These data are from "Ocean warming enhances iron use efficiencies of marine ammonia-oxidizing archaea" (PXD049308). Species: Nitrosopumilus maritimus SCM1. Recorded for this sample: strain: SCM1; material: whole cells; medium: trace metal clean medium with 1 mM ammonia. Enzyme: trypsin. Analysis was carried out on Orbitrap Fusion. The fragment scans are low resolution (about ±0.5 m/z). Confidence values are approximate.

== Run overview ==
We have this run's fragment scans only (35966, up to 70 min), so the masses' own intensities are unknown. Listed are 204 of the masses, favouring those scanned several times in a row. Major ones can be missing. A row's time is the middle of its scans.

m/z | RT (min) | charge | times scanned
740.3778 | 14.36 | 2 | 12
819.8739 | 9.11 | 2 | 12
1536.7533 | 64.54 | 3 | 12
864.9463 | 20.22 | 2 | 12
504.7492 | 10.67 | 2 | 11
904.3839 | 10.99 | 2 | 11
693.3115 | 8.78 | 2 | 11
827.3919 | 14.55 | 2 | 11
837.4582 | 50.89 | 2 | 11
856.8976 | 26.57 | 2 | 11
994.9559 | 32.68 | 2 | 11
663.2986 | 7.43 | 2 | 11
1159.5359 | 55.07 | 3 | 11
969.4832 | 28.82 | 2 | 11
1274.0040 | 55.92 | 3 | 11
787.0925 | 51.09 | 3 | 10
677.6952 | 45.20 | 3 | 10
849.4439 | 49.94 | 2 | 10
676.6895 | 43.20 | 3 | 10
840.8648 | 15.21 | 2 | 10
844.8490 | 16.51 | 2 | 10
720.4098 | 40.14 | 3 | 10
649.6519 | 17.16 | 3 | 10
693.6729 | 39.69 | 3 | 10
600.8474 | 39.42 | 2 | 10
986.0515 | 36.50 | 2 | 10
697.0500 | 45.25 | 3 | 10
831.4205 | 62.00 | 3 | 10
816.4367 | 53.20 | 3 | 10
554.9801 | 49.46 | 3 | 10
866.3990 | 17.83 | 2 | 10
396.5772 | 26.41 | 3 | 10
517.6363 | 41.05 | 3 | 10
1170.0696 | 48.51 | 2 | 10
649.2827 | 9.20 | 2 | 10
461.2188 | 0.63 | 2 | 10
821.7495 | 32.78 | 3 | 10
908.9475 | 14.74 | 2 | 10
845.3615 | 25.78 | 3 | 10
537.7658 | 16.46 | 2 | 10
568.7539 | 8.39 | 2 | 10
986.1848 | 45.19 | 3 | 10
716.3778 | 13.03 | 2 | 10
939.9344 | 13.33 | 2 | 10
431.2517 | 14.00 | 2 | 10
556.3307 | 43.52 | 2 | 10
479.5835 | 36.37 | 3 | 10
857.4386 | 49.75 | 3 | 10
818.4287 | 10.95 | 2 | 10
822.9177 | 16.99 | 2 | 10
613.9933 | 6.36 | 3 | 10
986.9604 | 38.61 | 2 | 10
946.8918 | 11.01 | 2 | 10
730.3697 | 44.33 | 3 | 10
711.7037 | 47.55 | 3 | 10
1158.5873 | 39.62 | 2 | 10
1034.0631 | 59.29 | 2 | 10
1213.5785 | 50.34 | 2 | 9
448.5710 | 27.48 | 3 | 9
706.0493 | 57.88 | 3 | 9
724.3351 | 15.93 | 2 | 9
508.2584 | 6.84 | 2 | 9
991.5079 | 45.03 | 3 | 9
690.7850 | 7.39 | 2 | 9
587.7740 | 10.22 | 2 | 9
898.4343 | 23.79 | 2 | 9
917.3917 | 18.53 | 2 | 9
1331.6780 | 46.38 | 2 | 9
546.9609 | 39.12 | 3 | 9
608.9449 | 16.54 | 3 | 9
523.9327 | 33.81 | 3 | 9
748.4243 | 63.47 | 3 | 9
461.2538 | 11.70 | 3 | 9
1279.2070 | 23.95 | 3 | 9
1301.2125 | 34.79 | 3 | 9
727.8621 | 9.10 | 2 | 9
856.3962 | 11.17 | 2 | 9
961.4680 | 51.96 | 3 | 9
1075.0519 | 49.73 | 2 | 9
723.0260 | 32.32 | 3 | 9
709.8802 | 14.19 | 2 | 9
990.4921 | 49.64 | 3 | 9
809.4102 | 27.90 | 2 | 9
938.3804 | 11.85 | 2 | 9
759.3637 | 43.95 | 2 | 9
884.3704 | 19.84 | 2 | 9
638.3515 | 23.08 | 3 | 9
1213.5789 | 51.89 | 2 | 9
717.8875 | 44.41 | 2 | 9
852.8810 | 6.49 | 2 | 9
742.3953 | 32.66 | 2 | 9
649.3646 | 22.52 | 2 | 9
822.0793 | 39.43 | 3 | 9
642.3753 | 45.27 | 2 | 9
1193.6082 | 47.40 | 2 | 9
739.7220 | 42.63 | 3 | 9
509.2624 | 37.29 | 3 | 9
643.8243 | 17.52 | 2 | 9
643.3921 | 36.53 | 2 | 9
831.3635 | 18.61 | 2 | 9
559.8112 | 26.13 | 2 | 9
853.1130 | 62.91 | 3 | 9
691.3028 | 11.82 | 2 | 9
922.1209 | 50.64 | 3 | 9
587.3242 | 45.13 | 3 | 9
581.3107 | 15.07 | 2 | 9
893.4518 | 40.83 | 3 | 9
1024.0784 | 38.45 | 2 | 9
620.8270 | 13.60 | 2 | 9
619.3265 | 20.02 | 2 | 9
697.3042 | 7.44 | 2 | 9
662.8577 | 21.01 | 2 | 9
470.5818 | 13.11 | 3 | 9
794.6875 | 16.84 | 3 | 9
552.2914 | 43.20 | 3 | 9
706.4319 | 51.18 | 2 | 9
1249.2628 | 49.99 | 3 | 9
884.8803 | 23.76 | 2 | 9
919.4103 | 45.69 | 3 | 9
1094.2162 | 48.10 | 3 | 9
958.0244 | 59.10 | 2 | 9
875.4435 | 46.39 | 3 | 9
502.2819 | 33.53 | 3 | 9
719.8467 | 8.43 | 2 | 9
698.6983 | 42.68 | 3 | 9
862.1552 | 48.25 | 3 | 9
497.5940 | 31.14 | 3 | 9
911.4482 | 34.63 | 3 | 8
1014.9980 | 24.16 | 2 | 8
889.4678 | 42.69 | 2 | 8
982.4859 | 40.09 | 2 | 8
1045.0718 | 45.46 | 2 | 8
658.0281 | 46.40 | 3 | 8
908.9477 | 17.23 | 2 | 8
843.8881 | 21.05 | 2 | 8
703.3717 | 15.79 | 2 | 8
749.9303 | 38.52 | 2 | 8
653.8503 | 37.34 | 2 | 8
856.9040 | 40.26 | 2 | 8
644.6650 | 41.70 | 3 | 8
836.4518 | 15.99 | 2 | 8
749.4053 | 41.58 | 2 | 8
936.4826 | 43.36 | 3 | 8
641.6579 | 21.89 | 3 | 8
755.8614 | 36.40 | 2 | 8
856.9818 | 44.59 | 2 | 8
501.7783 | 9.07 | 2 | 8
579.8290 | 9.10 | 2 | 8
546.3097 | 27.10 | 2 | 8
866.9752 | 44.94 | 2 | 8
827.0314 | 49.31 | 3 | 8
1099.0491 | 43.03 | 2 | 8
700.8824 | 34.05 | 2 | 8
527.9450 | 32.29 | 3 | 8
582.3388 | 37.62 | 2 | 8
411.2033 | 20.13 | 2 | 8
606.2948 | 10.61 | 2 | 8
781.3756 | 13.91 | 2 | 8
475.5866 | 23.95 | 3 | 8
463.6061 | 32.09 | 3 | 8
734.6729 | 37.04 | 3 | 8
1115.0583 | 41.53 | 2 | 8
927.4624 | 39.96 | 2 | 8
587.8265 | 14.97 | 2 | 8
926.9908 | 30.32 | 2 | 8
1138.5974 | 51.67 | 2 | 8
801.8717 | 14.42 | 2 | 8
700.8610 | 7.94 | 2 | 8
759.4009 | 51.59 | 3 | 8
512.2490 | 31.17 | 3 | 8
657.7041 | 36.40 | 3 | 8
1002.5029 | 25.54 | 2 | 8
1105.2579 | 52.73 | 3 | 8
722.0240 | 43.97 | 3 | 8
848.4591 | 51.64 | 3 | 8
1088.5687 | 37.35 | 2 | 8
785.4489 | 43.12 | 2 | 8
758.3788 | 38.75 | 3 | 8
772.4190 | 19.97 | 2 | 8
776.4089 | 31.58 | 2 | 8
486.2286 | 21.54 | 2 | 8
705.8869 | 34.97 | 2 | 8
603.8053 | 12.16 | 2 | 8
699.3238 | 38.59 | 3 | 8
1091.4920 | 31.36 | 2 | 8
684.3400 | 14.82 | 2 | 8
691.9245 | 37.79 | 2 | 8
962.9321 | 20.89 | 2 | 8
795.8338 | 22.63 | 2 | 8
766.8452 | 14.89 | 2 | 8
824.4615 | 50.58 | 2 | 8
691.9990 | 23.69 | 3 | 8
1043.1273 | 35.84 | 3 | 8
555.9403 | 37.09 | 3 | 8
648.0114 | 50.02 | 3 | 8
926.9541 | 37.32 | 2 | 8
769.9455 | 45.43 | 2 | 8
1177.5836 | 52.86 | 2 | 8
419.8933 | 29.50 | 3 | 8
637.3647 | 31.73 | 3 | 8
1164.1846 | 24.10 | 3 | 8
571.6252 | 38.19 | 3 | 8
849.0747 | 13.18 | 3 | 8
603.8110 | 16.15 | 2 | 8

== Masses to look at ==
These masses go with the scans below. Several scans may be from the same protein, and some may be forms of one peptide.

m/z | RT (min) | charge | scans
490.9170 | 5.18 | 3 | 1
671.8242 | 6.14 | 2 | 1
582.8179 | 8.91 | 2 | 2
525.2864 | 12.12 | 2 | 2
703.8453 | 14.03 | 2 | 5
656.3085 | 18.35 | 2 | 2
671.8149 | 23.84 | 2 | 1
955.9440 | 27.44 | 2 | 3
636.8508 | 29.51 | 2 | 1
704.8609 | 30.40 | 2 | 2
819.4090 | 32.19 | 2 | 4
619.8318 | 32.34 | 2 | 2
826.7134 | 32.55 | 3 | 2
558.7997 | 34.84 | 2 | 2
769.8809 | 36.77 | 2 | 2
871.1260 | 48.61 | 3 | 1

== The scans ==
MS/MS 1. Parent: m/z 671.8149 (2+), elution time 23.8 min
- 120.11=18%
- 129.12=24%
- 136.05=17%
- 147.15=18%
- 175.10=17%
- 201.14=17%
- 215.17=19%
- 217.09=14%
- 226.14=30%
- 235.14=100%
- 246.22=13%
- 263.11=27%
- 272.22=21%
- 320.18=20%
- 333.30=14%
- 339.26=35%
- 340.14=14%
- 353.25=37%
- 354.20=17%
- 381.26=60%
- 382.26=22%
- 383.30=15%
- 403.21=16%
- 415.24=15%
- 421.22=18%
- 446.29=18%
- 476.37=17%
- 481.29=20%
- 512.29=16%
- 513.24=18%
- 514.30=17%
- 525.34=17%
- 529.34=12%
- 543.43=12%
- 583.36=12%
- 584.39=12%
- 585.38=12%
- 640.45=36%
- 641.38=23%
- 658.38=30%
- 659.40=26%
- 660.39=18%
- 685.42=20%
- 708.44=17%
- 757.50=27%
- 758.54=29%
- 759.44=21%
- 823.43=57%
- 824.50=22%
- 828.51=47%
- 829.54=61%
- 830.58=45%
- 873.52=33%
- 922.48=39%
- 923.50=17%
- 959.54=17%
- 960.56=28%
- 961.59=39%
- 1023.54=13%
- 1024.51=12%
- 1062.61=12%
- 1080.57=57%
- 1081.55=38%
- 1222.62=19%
Labelled peaks:
120.11	F immonium
129.12	y1-H2O
147.15	y1
235.14	a2
246.22	y2
263.11	b2
320.18	b3
403.21	b4-H2O
421.22	b4
476.37	y4
512.29	y9(2+)
708.44	y6
823.43	y7
824.50	y7 M+1
922.48	y8
923.50	y8 M+1
1023.54	y9
1062.61	y10-H2O
1080.57	y10
1081.55	y10 M+1
Peptide candidates:
1. DFGTVDTMTEVK | 99%
From: Porphyromonas-type peptidyl-arginine deiminase (Nmar_0687, A9A494)

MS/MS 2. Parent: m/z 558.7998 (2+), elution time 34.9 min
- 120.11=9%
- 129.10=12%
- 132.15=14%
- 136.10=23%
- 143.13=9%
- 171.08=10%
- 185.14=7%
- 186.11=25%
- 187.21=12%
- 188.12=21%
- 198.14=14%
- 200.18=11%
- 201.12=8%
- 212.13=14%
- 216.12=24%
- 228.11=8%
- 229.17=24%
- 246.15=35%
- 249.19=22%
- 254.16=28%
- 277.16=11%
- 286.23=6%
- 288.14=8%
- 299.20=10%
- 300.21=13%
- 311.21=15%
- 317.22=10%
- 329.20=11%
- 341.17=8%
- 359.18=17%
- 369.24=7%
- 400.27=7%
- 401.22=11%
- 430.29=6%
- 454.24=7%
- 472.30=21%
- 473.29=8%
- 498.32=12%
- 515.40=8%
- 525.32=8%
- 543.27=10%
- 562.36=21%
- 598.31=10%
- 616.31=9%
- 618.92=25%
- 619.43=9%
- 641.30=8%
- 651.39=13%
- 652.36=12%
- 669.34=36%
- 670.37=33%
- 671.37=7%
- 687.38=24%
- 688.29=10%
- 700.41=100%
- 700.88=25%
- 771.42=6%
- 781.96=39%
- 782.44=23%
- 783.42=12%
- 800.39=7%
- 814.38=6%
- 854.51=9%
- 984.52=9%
Labelled peaks:
132.15	y1
188.12	a2
198.14	b2-H2O
216.12	b2
228.11	y2-H2O
229.17	y2-NH3
246.15	y2
299.20	y3-H2O
300.21	y3-NH3
311.21	b3-H2O
317.22	y3
329.20	b3
400.27	b4
430.29	y4
498.32	b5-NH3
515.40	b5
598.31	b6-H2O
616.31	b6
669.34	b7-H2O
687.38	b7
688.29	b7 M+1
700.41	y7-NH3
771.42	y8-NH3
782.44	b8-H2O
800.39	b8
854.51	b9-NH3
984.52	y10-H2O
Peptide candidates:
1. NTIADTAIANL | 99%
From: Uncharacterized protein (Nmar_0335, A9A447)

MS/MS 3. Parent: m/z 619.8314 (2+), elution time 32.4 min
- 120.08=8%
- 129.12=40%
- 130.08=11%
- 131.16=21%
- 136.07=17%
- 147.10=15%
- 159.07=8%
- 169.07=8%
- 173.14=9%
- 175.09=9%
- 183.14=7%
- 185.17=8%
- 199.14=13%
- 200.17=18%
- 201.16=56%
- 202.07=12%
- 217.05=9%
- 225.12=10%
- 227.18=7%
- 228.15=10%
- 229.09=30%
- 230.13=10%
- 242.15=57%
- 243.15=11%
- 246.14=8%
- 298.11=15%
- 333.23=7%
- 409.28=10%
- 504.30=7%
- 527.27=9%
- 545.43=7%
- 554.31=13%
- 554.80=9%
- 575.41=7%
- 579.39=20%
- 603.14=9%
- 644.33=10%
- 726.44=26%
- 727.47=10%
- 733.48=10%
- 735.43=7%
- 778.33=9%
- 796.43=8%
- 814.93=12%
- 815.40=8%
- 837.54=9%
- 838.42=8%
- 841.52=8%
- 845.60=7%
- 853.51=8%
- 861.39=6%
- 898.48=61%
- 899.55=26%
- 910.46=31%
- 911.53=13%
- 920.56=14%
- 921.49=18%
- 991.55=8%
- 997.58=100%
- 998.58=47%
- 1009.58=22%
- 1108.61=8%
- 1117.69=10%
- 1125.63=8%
Labelled peaks:
120.08	F immonium
136.07	Y immonium
175.09	y1
225.12	b2-NH3
228.15	y2-H2O
242.15	b2
246.14	y2
409.28	y3
504.30	y4-H2O
579.39	y5
726.44	y6
727.47	y6 M+1
841.52	y7
898.48	y8
899.55	y8 M+1
997.58	y9
998.58	y9 M+1
1108.61	y10-NH3
1125.63	y10
Peptide candidates:
1. IQVGDFGLYAR | 99%
From: Glyoxalase/bleomycin resistance protein/dioxygenase (Nmar_1463, A9A3U7)

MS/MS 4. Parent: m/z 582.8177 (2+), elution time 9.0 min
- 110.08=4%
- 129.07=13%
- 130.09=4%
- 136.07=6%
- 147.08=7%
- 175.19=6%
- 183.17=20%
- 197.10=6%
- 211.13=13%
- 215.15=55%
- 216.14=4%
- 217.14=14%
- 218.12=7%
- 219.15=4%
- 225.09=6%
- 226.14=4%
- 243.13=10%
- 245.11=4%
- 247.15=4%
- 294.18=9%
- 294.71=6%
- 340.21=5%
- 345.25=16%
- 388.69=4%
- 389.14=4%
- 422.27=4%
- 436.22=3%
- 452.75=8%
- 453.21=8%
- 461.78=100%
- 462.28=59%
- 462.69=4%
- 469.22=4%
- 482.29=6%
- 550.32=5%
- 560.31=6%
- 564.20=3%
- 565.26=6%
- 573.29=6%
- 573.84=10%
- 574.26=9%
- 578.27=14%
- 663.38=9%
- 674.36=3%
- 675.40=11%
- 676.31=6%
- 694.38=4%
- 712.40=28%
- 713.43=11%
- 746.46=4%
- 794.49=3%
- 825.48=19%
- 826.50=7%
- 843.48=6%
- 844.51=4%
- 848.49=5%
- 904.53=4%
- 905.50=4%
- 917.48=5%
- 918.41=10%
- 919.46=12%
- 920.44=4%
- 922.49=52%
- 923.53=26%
Labelled peaks:
110.08	H immonium
129.07	y1-H2O
147.08	y1
215.15	a2
225.09	b2-H2O
243.13	b2
340.21	b3
345.25	y3
452.75	y8-H2O(2+)
453.21	b4
461.78	y8(2+)
482.29	y4
564.20	b5-H2O
573.84	prec-H2O(2+)
694.38	y6-H2O
712.40	y6
713.43	y6 M+1
825.48	y7
826.50	y7 M+1
904.53	y8-H2O
905.50	y8-NH3
917.48	b8
922.49	y8
923.53	y8 M+1
Peptide candidates:
1. EIPLETHPTK | 99%
From: Sugar 3,4-ketoisomerase QdtA cupin domain-containing protein (Nmar_0145, A9A1S4)

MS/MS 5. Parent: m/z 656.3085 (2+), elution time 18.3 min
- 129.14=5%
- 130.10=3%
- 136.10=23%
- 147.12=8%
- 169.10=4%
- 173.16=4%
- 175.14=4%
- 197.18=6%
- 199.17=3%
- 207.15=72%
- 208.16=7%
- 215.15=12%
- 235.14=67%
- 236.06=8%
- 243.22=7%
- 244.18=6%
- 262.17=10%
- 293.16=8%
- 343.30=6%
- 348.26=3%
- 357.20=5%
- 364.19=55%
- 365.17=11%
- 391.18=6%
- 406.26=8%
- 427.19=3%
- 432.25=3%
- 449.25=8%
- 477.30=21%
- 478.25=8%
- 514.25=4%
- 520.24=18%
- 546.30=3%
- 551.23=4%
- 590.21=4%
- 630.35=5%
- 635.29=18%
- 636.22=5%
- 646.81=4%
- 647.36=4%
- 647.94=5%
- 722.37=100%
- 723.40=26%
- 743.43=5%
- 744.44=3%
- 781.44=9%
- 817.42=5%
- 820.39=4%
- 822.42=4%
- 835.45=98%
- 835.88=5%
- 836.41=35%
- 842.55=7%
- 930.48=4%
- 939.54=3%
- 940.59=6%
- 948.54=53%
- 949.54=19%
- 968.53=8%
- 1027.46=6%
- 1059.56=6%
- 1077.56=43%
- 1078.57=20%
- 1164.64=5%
Labelled peaks:
136.10	Y immonium
175.14	y1
207.15	a2
235.14	b2
262.17	y2
364.19	b3
365.17	b3 M+1
391.18	y3
449.25	a4
477.30	b4
478.25	b4 M+1
520.24	y4
635.29	y5
636.22	y5 M+1
647.36	prec-H2O(2+)
722.37	y6
723.40	y6 M+1
817.42	y7-H2O
835.45	y7
930.48	y8-H2O
948.54	y8
949.54	y8 M+1
1059.56	y9-H2O
1077.56	y9
1078.57	y9 M+1
Peptide candidates:
1. AYEILSDEESR | 99%
From: Heat shock protein DnaJ domain protein (Nmar_0737, A9A4E4)

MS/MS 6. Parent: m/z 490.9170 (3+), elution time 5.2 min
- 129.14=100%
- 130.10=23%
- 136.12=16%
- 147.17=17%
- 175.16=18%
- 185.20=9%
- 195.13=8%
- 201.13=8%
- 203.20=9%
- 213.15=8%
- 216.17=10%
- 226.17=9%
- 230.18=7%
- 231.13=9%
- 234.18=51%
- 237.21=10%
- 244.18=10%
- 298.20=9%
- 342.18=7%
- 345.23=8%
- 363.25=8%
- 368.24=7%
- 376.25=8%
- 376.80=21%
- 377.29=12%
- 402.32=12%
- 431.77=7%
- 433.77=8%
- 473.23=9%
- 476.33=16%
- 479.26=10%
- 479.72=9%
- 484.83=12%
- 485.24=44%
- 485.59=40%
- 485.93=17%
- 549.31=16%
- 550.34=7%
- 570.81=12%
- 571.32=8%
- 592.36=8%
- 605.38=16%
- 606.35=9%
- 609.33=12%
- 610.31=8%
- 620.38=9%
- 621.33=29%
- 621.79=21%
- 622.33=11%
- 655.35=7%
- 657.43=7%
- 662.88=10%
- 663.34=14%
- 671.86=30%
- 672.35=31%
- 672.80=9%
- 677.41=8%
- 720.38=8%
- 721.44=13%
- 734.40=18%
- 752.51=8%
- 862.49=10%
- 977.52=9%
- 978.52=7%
Labelled peaks:
129.14	y1-H2O
136.12	Y immonium
147.17	y1
213.15	b2-NH3
216.17	y2-H2O
230.18	b2
234.18	y2
345.23	y3-H2O
363.25	y3
431.77	y7(2+)
433.77	b7(2+)
476.33	y4
485.24	prec-H2O(3+)
570.81	y9(2+)
605.38	y5
609.33	b5
621.33	y10(2+)
662.88	b11(2+) or y11-H2O(2+)
671.86	y11(2+)
734.40	y6
862.49	y7
977.52	y8
Peptide candidates:
1. KTTYDKEELESK | 99%
From: Heat shock protein DnaJ domain protein (Nmar_0737, A9A4E4)

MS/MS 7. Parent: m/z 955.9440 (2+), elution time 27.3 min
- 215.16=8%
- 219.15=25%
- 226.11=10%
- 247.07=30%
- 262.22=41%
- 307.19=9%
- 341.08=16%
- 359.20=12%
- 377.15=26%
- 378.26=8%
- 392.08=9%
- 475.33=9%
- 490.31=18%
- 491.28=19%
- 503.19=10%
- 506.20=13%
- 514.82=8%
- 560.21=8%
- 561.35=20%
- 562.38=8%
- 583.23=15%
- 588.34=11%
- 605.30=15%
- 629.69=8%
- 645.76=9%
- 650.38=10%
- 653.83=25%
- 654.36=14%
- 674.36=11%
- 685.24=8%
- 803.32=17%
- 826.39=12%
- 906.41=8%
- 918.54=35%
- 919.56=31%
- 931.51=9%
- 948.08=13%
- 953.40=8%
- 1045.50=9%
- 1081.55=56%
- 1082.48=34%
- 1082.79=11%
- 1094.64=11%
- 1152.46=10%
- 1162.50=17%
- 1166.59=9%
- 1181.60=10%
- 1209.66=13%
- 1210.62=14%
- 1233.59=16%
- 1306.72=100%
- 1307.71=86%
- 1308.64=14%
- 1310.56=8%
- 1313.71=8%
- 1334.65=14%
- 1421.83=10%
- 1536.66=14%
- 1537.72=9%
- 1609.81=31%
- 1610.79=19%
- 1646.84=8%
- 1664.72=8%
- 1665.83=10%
Labelled peaks:
219.15	a2
247.07	b2
262.22	y2
359.20	y3-H2O or b3-NH3
377.15	y3
378.26	y3 M+1
490.31	y4
491.28	b4
561.35	y5
562.38	y5 M+1
588.34	b5-NH3
605.30	b5
653.83	y11(2+)
674.36	y6 or a6
685.24	b6-NH3
803.32	y7
906.41	y15(2+)
918.54	y8
1081.55	y9
1082.48	y9 M+1
1209.66	y10
1306.72	y11
1307.71	y11 M+1
1664.72	y14
1665.83	y14 M+1
Peptide candidates:
1. VFEDNPQYDELAIDSR | 99%
From: Porphyromonas-type peptidyl-arginine deiminase (Nmar_0687, A9A494)

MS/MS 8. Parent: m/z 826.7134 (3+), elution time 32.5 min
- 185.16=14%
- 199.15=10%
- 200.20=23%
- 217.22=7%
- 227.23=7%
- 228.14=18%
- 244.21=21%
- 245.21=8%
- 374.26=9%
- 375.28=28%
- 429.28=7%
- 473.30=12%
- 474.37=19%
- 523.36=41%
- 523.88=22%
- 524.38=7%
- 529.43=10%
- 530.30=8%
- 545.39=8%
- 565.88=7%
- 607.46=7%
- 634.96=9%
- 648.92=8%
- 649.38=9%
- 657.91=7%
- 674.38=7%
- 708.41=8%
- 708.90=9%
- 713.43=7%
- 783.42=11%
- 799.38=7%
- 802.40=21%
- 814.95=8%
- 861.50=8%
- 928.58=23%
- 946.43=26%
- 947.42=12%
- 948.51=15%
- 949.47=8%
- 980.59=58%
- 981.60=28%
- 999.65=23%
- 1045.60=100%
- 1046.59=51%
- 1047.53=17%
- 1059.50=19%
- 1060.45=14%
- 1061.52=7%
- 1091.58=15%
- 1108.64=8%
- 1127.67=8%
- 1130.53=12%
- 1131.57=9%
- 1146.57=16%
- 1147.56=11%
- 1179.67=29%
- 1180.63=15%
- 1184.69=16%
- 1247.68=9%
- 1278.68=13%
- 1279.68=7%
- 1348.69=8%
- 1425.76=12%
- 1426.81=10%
Labelled peaks:
217.22	a2
244.21	y2
245.21	b2
374.26	b3
523.36	y9(2+)
607.46	b10-H2O(2+)
657.91	b11-H2O(2+)
708.41	b12-H2O(2+)
783.42	b6
861.50	y7
946.43	b7
947.42	b7 M+1
948.51	y8
949.47	y8 M+1
1045.60	y9
1046.59	y9 M+1
1059.50	b8
1060.45	b8 M+1
1108.64	y19-H2O(2+)
1130.53	b9
1131.57	b9 M+1
1146.57	y10
1147.56	y10 M+1
1247.68	y11
1348.69	y12
Peptide candidates:
1. FPEMDYYLATTTPSDENMKPK | 99%
From: Glyoxalase/bleomycin resistance protein/dioxygenase (Nmar_1463, A9A3U7)

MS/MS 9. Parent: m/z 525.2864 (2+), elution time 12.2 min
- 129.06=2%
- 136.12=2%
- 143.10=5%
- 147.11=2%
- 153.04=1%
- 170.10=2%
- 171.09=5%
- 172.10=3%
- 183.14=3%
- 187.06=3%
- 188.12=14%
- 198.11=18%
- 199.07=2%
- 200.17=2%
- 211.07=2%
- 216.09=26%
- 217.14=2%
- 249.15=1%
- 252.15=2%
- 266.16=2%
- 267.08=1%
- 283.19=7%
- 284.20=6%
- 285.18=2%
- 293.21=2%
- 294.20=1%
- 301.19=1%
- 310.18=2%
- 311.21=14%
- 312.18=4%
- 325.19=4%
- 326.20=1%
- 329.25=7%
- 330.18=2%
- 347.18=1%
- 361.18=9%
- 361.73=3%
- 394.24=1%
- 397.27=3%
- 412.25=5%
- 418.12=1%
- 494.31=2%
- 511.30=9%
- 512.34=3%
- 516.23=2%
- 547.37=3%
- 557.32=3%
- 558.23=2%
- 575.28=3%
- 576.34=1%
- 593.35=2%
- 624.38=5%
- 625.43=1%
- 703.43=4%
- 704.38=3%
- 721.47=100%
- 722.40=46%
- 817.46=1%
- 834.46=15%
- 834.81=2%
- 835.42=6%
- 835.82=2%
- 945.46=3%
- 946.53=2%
Labelled peaks:
129.06	y1-H2O
188.12	a2
198.11	b2-H2O
216.09	b2
311.21	b3-H2O
329.25	b3
361.18	y6(2+)
397.27	y3
511.30	y4
512.34	y4 M+1
624.38	y5
703.43	y6-H2O
721.47	y6
722.40	y6 M+1
834.46	y7
Peptide candidates:
1. NTIPINSYK | 99%
From: Uncharacterized protein (Nmar_0335, A9A447)

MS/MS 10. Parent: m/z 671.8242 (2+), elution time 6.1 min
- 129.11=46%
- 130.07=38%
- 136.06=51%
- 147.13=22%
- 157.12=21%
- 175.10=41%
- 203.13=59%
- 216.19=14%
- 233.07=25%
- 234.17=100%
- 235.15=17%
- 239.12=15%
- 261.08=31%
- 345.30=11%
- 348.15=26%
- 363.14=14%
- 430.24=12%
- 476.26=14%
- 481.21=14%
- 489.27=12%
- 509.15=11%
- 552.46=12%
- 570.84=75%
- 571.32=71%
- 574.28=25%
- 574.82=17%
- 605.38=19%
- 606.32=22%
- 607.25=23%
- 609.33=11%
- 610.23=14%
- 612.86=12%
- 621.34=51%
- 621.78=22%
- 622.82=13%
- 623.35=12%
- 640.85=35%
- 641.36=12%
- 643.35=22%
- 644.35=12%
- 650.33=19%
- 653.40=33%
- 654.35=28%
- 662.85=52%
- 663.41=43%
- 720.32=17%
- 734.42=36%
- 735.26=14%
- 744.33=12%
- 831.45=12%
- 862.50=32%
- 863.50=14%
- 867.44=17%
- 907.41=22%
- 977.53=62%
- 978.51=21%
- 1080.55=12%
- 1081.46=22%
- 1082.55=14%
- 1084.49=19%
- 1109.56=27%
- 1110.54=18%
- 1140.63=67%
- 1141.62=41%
Relative to scan 6, the neutral mass is about 128.10 Da lighter. Recurring here: that scan's y3, y4, y5, y6, y7, y8, y9(2+) and y10(2+). Moved by the same mass: that scan's b5 to 481.21 (b4 here).
Labelled peaks:
129.11	y1-H2O
136.06	Y immonium
147.13	y1
175.10	a2
203.13	b2
216.19	y2-H2O
234.17	y2
348.15	b3-H2O
363.14	y3
476.26	y4
481.21	b4
489.27	y8(2+)
570.84	y9(2+)
605.38	y5
609.33	b5
621.34	y10(2+)
662.85	prec-H2O(2+)
720.32	b6-H2O
734.42	y6
735.26	y6 M+1
862.50	y7
863.50	y7 M+1
867.44	b7
977.53	y8
978.51	y8 M+1
1109.56	b9
1110.54	b9 M+1
1140.63	y9
1141.62	y9 M+1
Peptide candidates:
1. TTYDKEELESK | 99%
From: Heat shock protein DnaJ domain protein (Nmar_0737, A9A4E4)

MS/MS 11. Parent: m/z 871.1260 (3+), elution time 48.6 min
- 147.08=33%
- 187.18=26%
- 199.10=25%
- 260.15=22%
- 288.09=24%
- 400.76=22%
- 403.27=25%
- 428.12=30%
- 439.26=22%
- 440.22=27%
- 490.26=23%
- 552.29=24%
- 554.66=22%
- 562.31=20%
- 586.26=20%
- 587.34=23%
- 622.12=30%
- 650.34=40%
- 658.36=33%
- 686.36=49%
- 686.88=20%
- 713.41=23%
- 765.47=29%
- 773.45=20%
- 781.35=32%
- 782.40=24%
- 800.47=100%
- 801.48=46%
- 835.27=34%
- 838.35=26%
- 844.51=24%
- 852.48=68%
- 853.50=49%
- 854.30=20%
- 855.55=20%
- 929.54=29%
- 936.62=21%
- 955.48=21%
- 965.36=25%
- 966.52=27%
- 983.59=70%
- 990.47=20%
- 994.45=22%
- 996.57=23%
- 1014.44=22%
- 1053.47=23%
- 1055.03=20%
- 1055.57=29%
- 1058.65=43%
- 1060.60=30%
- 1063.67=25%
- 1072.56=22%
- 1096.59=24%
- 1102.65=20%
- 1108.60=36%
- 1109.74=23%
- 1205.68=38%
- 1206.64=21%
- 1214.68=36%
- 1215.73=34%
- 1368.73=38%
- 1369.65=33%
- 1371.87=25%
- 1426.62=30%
Labelled peaks:
147.08	y1
260.15	y2
400.76	y7(2+)
622.12	b11(2+)
658.36	b6
800.47	y7
801.48	y7 M+1
929.54	y8
966.52	b9-NH3
983.59	b9
996.57	b17-H2O(2+)
1058.65	y9
1096.59	b10
1205.68	y10
1206.64	y10 M+1
1368.73	y11
1369.65	y11 M+1
Peptide candidates:
1. IISSQEPVEIFYFEEPTIQTIK | 99%
From: DUF3139 domain-containing protein (Nmar_1459, A9A3U3)

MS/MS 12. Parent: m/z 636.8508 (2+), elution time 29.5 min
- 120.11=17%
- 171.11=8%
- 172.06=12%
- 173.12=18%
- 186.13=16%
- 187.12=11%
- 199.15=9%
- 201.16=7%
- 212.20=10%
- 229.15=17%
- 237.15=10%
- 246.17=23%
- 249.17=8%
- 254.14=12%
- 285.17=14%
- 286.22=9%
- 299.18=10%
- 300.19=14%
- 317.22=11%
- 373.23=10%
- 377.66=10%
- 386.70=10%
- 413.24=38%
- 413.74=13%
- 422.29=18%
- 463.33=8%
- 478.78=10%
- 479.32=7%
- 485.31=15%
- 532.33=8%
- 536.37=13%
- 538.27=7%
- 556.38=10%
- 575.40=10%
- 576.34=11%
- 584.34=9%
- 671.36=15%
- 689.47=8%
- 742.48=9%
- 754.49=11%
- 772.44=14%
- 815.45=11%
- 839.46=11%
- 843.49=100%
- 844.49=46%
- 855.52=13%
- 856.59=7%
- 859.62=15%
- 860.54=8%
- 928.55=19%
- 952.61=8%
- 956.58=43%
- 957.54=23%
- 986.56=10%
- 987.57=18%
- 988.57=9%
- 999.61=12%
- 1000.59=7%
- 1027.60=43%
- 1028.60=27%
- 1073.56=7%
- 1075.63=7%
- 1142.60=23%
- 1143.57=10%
Against scan 2, the neutral mass is about 156.10 Da heavier. Recurring here: scan 2's y2 and y3. Shifted by that mass: that scan's b3 to 485.31 (b4 here), b4 to 556.38 (b5 here), b5 to 671.36 (b6 here), b6 to 772.44 (b7 here), b7 to 843.49 (b8 here).
Labelled peaks:
229.15	y2-NH3
246.17	y2
254.14	b2-NH3
299.18	y3-H2O
300.19	y3-NH3
317.22	y3
413.24	y4-NH3 or b8-H2O(2+)
485.31	b4
538.27	b5-H2O
556.38	b5
584.34	y6-H2O
671.36	b6
754.49	b7-H2O
772.44	b7
815.45	a8
843.49	b8
844.49	b8 M+1
928.55	a9
956.58	b9
957.54	b9 M+1
999.61	a10
1027.60	b10
1028.60	b10 M+1
Peptide candidates:
1. RNTIADTAIANL | 99%
From: Uncharacterized protein (Nmar_0335, A9A447)

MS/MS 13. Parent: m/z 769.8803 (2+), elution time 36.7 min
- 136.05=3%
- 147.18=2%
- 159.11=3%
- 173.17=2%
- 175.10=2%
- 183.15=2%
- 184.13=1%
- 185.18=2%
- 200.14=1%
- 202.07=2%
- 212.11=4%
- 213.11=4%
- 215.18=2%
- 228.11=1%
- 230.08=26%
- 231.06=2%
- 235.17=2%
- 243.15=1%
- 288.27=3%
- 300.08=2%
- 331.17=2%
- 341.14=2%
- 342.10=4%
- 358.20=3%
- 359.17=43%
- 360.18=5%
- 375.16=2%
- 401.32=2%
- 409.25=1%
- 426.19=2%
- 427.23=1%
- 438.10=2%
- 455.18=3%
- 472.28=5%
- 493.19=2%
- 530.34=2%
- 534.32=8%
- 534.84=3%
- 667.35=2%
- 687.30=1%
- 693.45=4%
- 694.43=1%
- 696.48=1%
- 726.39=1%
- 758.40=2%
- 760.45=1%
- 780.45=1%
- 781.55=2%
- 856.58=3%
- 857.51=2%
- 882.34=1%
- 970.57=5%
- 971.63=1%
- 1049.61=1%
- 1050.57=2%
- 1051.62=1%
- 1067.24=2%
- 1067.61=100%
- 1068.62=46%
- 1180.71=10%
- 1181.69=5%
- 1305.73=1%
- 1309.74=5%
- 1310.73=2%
Labelled peaks:
136.05	Y immonium
175.10	y1
212.11	b2-H2O
230.08	b2
288.27	y2
331.17	a3
341.14	b3-H2O
342.10	b3-NH3
359.17	b3
360.18	b3 M+1
401.32	y3
455.18	b4-NH3
472.28	b4
530.34	y4
534.32	y8(2+)
693.45	y5
694.43	y5 M+1
856.58	y6
857.51	y6 M+1
970.57	y7
971.63	y7 M+1
1067.61	y8
1068.62	y8 M+1
1180.71	y9
1181.69	y9 M+1
1309.74	y10
1310.73	y10 M+1
Peptide candidates:
1. NDELPNYYEILR | 99%
From: Heat shock protein DnaJ domain protein (Nmar_0737, A9A4E4)

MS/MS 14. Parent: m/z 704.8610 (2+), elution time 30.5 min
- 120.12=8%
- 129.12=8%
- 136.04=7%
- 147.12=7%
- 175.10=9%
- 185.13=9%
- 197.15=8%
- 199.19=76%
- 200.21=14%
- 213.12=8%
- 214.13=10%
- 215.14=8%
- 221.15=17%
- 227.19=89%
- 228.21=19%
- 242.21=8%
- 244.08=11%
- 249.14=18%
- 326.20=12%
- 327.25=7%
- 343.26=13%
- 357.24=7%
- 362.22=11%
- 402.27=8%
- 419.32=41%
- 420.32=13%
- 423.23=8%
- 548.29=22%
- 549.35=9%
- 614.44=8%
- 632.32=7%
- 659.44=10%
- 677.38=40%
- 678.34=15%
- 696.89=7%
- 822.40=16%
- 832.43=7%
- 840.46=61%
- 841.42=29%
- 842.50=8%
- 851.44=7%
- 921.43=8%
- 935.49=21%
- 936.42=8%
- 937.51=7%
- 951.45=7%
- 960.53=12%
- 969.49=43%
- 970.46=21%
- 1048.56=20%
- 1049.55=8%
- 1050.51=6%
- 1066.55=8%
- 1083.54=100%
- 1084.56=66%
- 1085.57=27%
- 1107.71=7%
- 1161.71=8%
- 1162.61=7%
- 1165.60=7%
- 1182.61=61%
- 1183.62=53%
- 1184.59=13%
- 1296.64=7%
Labelled peaks:
120.12	F immonium
136.04	Y immonium
175.10	y1
199.19	a2
227.19	b2
326.20	b3
402.27	y3-NH3
419.32	y3
420.32	y3 M+1
423.23	b4-NH3
548.29	y4
549.35	y4 M+1
659.44	y5-H2O
677.38	y5
678.34	y5 M+1
822.40	y6-H2O
840.46	y6
841.42	y6 M+1
951.45	y7-H2O
969.49	y7
970.46	y7 M+1
1066.55	y8-NH3
1083.54	y8
1084.56	y8 M+1
1165.60	y9-NH3
1182.61	y9
1183.62	y9 M+1
Peptide candidates:
1. LLVNEYEEPFR | 99%
From: Porphyromonas-type peptidyl-arginine deiminase (Nmar_0687, A9A494)

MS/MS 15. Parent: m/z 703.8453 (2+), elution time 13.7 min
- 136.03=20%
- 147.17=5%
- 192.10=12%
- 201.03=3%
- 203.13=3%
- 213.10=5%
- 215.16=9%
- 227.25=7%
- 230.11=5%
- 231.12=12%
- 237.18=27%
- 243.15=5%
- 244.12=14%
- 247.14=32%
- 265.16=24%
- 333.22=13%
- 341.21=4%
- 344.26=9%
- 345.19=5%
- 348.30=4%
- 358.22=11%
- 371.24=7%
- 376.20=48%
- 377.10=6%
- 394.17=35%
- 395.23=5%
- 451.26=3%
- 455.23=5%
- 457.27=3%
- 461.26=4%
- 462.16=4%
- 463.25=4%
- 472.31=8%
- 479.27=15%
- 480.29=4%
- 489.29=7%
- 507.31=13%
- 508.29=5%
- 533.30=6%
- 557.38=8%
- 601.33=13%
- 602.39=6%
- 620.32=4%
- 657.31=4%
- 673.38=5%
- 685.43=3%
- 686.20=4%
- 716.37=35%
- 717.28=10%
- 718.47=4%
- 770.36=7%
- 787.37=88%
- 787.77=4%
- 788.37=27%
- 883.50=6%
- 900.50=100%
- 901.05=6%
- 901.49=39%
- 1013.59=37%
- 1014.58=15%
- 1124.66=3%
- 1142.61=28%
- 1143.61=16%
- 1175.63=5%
Labelled peaks:
147.17	y1
227.25	y2-NH3
237.18	a2
244.12	y2
247.14	b2-H2O
265.16	b2
341.21	y3-NH3
358.22	y3
376.20	b3-H2O
377.10	b3-H2O M+1
394.17	b3
395.23	b3 M+1
455.23	y4-NH3
472.31	y4
479.27	a4
489.29	b4-H2O
507.31	b4
508.29	b4 M+1
601.33	y5
620.32	b5
673.38	b6-H2O
716.37	y6
717.28	y6 M+1
770.36	y7-NH3
787.37	y7
883.50	y8-NH3
900.50	y8
1013.59	y9
1014.58	y9 M+1
1124.66	y10-H2O
1142.61	y10
1143.61	y10 M+1
Peptide candidates:
1. YTEILADENNPK | 99%
From: Sugar 3,4-ketoisomerase QdtA cupin domain-containing protein (Nmar_0145, A9A1S4)

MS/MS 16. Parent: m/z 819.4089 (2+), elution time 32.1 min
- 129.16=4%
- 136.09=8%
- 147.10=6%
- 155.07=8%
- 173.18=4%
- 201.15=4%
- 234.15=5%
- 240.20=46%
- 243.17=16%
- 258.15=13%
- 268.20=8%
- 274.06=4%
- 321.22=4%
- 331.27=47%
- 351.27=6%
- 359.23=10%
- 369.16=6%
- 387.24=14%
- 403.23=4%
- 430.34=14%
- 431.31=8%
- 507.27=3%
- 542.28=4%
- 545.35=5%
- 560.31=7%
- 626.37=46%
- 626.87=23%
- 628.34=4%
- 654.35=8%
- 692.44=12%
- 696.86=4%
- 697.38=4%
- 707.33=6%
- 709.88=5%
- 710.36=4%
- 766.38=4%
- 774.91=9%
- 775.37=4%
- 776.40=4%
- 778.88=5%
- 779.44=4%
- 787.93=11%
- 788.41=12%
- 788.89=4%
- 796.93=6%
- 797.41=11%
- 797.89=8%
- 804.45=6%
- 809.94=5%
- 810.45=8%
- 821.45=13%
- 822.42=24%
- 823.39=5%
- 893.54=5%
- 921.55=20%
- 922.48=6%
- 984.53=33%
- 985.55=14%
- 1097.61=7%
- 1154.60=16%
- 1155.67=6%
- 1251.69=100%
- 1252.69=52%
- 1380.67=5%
Labelled peaks:
129.16	y1-H2O
136.09	Y immonium
147.10	y1
234.15	y2
240.20	b3-H2O
258.15	b3
331.27	y3
359.23	a4
369.16	b4-H2O
387.24	b4
430.34	y4
545.35	y5
626.37	y11(2+)
654.35	b7
692.44	y6
804.45	y7-NH3
810.45	prec-H2O(2+)
821.45	y7
984.53	y8
985.55	y8 M+1
1097.61	y9
1154.60	y10
1155.67	y10 M+1
1251.69	y11
1252.69	y11 M+1
1380.67	y12
Peptide candidates:
1. GSLEPGIYEFDVPSK | 99%
From: Uncharacterized protein (Nmar_0335, A9A447)

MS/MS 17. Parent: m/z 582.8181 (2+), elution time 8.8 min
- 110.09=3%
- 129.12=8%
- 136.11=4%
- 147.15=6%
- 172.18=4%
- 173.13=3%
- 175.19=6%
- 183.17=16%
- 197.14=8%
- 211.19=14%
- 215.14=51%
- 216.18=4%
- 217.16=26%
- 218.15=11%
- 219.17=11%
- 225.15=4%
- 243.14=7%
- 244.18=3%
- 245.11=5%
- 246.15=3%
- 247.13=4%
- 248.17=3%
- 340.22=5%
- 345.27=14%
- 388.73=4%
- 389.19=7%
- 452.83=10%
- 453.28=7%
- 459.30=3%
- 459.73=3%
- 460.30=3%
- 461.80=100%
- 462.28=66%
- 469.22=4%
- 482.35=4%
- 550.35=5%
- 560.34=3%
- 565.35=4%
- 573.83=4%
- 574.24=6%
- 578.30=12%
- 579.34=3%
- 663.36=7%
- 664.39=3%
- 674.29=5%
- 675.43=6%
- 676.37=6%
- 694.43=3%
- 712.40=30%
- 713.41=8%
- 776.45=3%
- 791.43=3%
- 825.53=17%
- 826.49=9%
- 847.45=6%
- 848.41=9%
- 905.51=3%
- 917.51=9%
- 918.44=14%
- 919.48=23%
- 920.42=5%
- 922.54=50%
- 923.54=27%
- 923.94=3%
Same precursor as scan 4 and at about the same time. The peaks in common include that scan's b8, y1, y3, y4, y6, y7, y8 and y8(2+).
Labelled peaks:
110.09	H immonium
129.12	y1-H2O
147.15	y1
215.14	a2
225.15	b2-H2O
243.14	b2
248.17	y2
340.22	b3
345.27	y3
452.83	y8-H2O(2+)
453.28	b4
461.80	y8(2+)
482.35	y4
573.83	prec-H2O(2+)
694.43	y6-H2O
712.40	y6
713.41	y6 M+1
825.53	y7
826.49	y7 M+1
905.51	y8-NH3
917.51	b8
922.54	y8
923.54	y8 M+1
Peptide candidates:
1. EIPLETHPTK | 99%
From: Sugar 3,4-ketoisomerase QdtA cupin domain-containing protein (Nmar_0145, A9A1S4)

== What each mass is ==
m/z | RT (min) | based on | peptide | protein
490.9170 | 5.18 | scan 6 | KTTYDKEELESK | Heat shock protein DnaJ domain protein (A9A4E4)
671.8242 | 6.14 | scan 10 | TTYDKEELESK | Heat shock protein DnaJ domain protein (A9A4E4)
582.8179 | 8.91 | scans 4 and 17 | EIPLETHPTK | Sugar 3,4-ketoisomerase QdtA cupin domain-containing protein (A9A1S4)
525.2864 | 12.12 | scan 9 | NTIPINSYK | Uncharacterized protein (A9A447)
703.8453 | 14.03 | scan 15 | YTEILADENNPK | Sugar 3,4-ketoisomerase QdtA cupin domain-containing protein (A9A1S4)
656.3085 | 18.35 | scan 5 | AYEILSDEESR | Heat shock protein DnaJ domain protein (A9A4E4)
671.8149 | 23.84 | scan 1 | DFGTVDTMTEVK | Porphyromonas-type peptidyl-arginine deiminase (A9A494)
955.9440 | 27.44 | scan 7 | VFEDNPQYDELAIDSR | Porphyromonas-type peptidyl-arginine deiminase (A9A494)
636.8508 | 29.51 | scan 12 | RNTIADTAIANL | Uncharacterized protein (A9A447)
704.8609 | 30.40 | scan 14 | LLVNEYEEPFR | Porphyromonas-type peptidyl-arginine deiminase (A9A494)
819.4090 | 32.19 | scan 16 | GSLEPGIYEFDVPSK | Uncharacterized protein (A9A447)
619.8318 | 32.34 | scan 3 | IQVGDFGLYAR | Glyoxalase/bleomycin resistance protein/dioxygenase (A9A3U7)
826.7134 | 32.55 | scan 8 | FPEMDYYLATTTPSDENMKPK | Glyoxalase/bleomycin resistance protein/dioxygenase (A9A3U7)
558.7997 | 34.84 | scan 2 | NTIADTAIANL | Uncharacterized protein (A9A447)
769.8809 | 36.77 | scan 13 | NDELPNYYEILR | Heat shock protein DnaJ domain protein (A9A4E4)
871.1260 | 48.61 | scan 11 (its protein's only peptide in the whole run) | IISSQEPVEIFYFEEPTIQTIK | DUF3139 domain-containing protein (A9A3U3) (rests on one peptide)

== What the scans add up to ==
- Scans 1, 7 and 14: 3 peptides of Porphyromonas-type peptidyl-arginine deiminase (Nmar_0687, A9A494). These scans cover residues 197-208, 265-280 and 316-326 of its 432 residues.
- Scans 2, 9, 12 and 16: 4 peptides of Uncharacterized protein (Nmar_0335, A9A447). These scans cover residues 27-35, 59-73 and 96-107 of its 107 residues.
- Scans 3 and 8: 2 peptides of Glyoxalase/bleomycin resistance protein/dioxygenase (Nmar_1463, A9A3U7). These scans cover residues 32-52 and 99-109 of its 127 residues.
- Scans 4, 15 and 17: 2 peptides of Sugar 3,4-ketoisomerase QdtA cupin domain-containing protein (Nmar_0145, A9A1S4). These scans cover residues 7-16 and 85-96 of its 151 residues.
- Scans 5, 6, 10 and 13: 4 peptides of Heat shock protein DnaJ domain protein (Nmar_0737, A9A4E4). These scans cover residues 64-75, 112-123 and 163-173 of its 182 residues.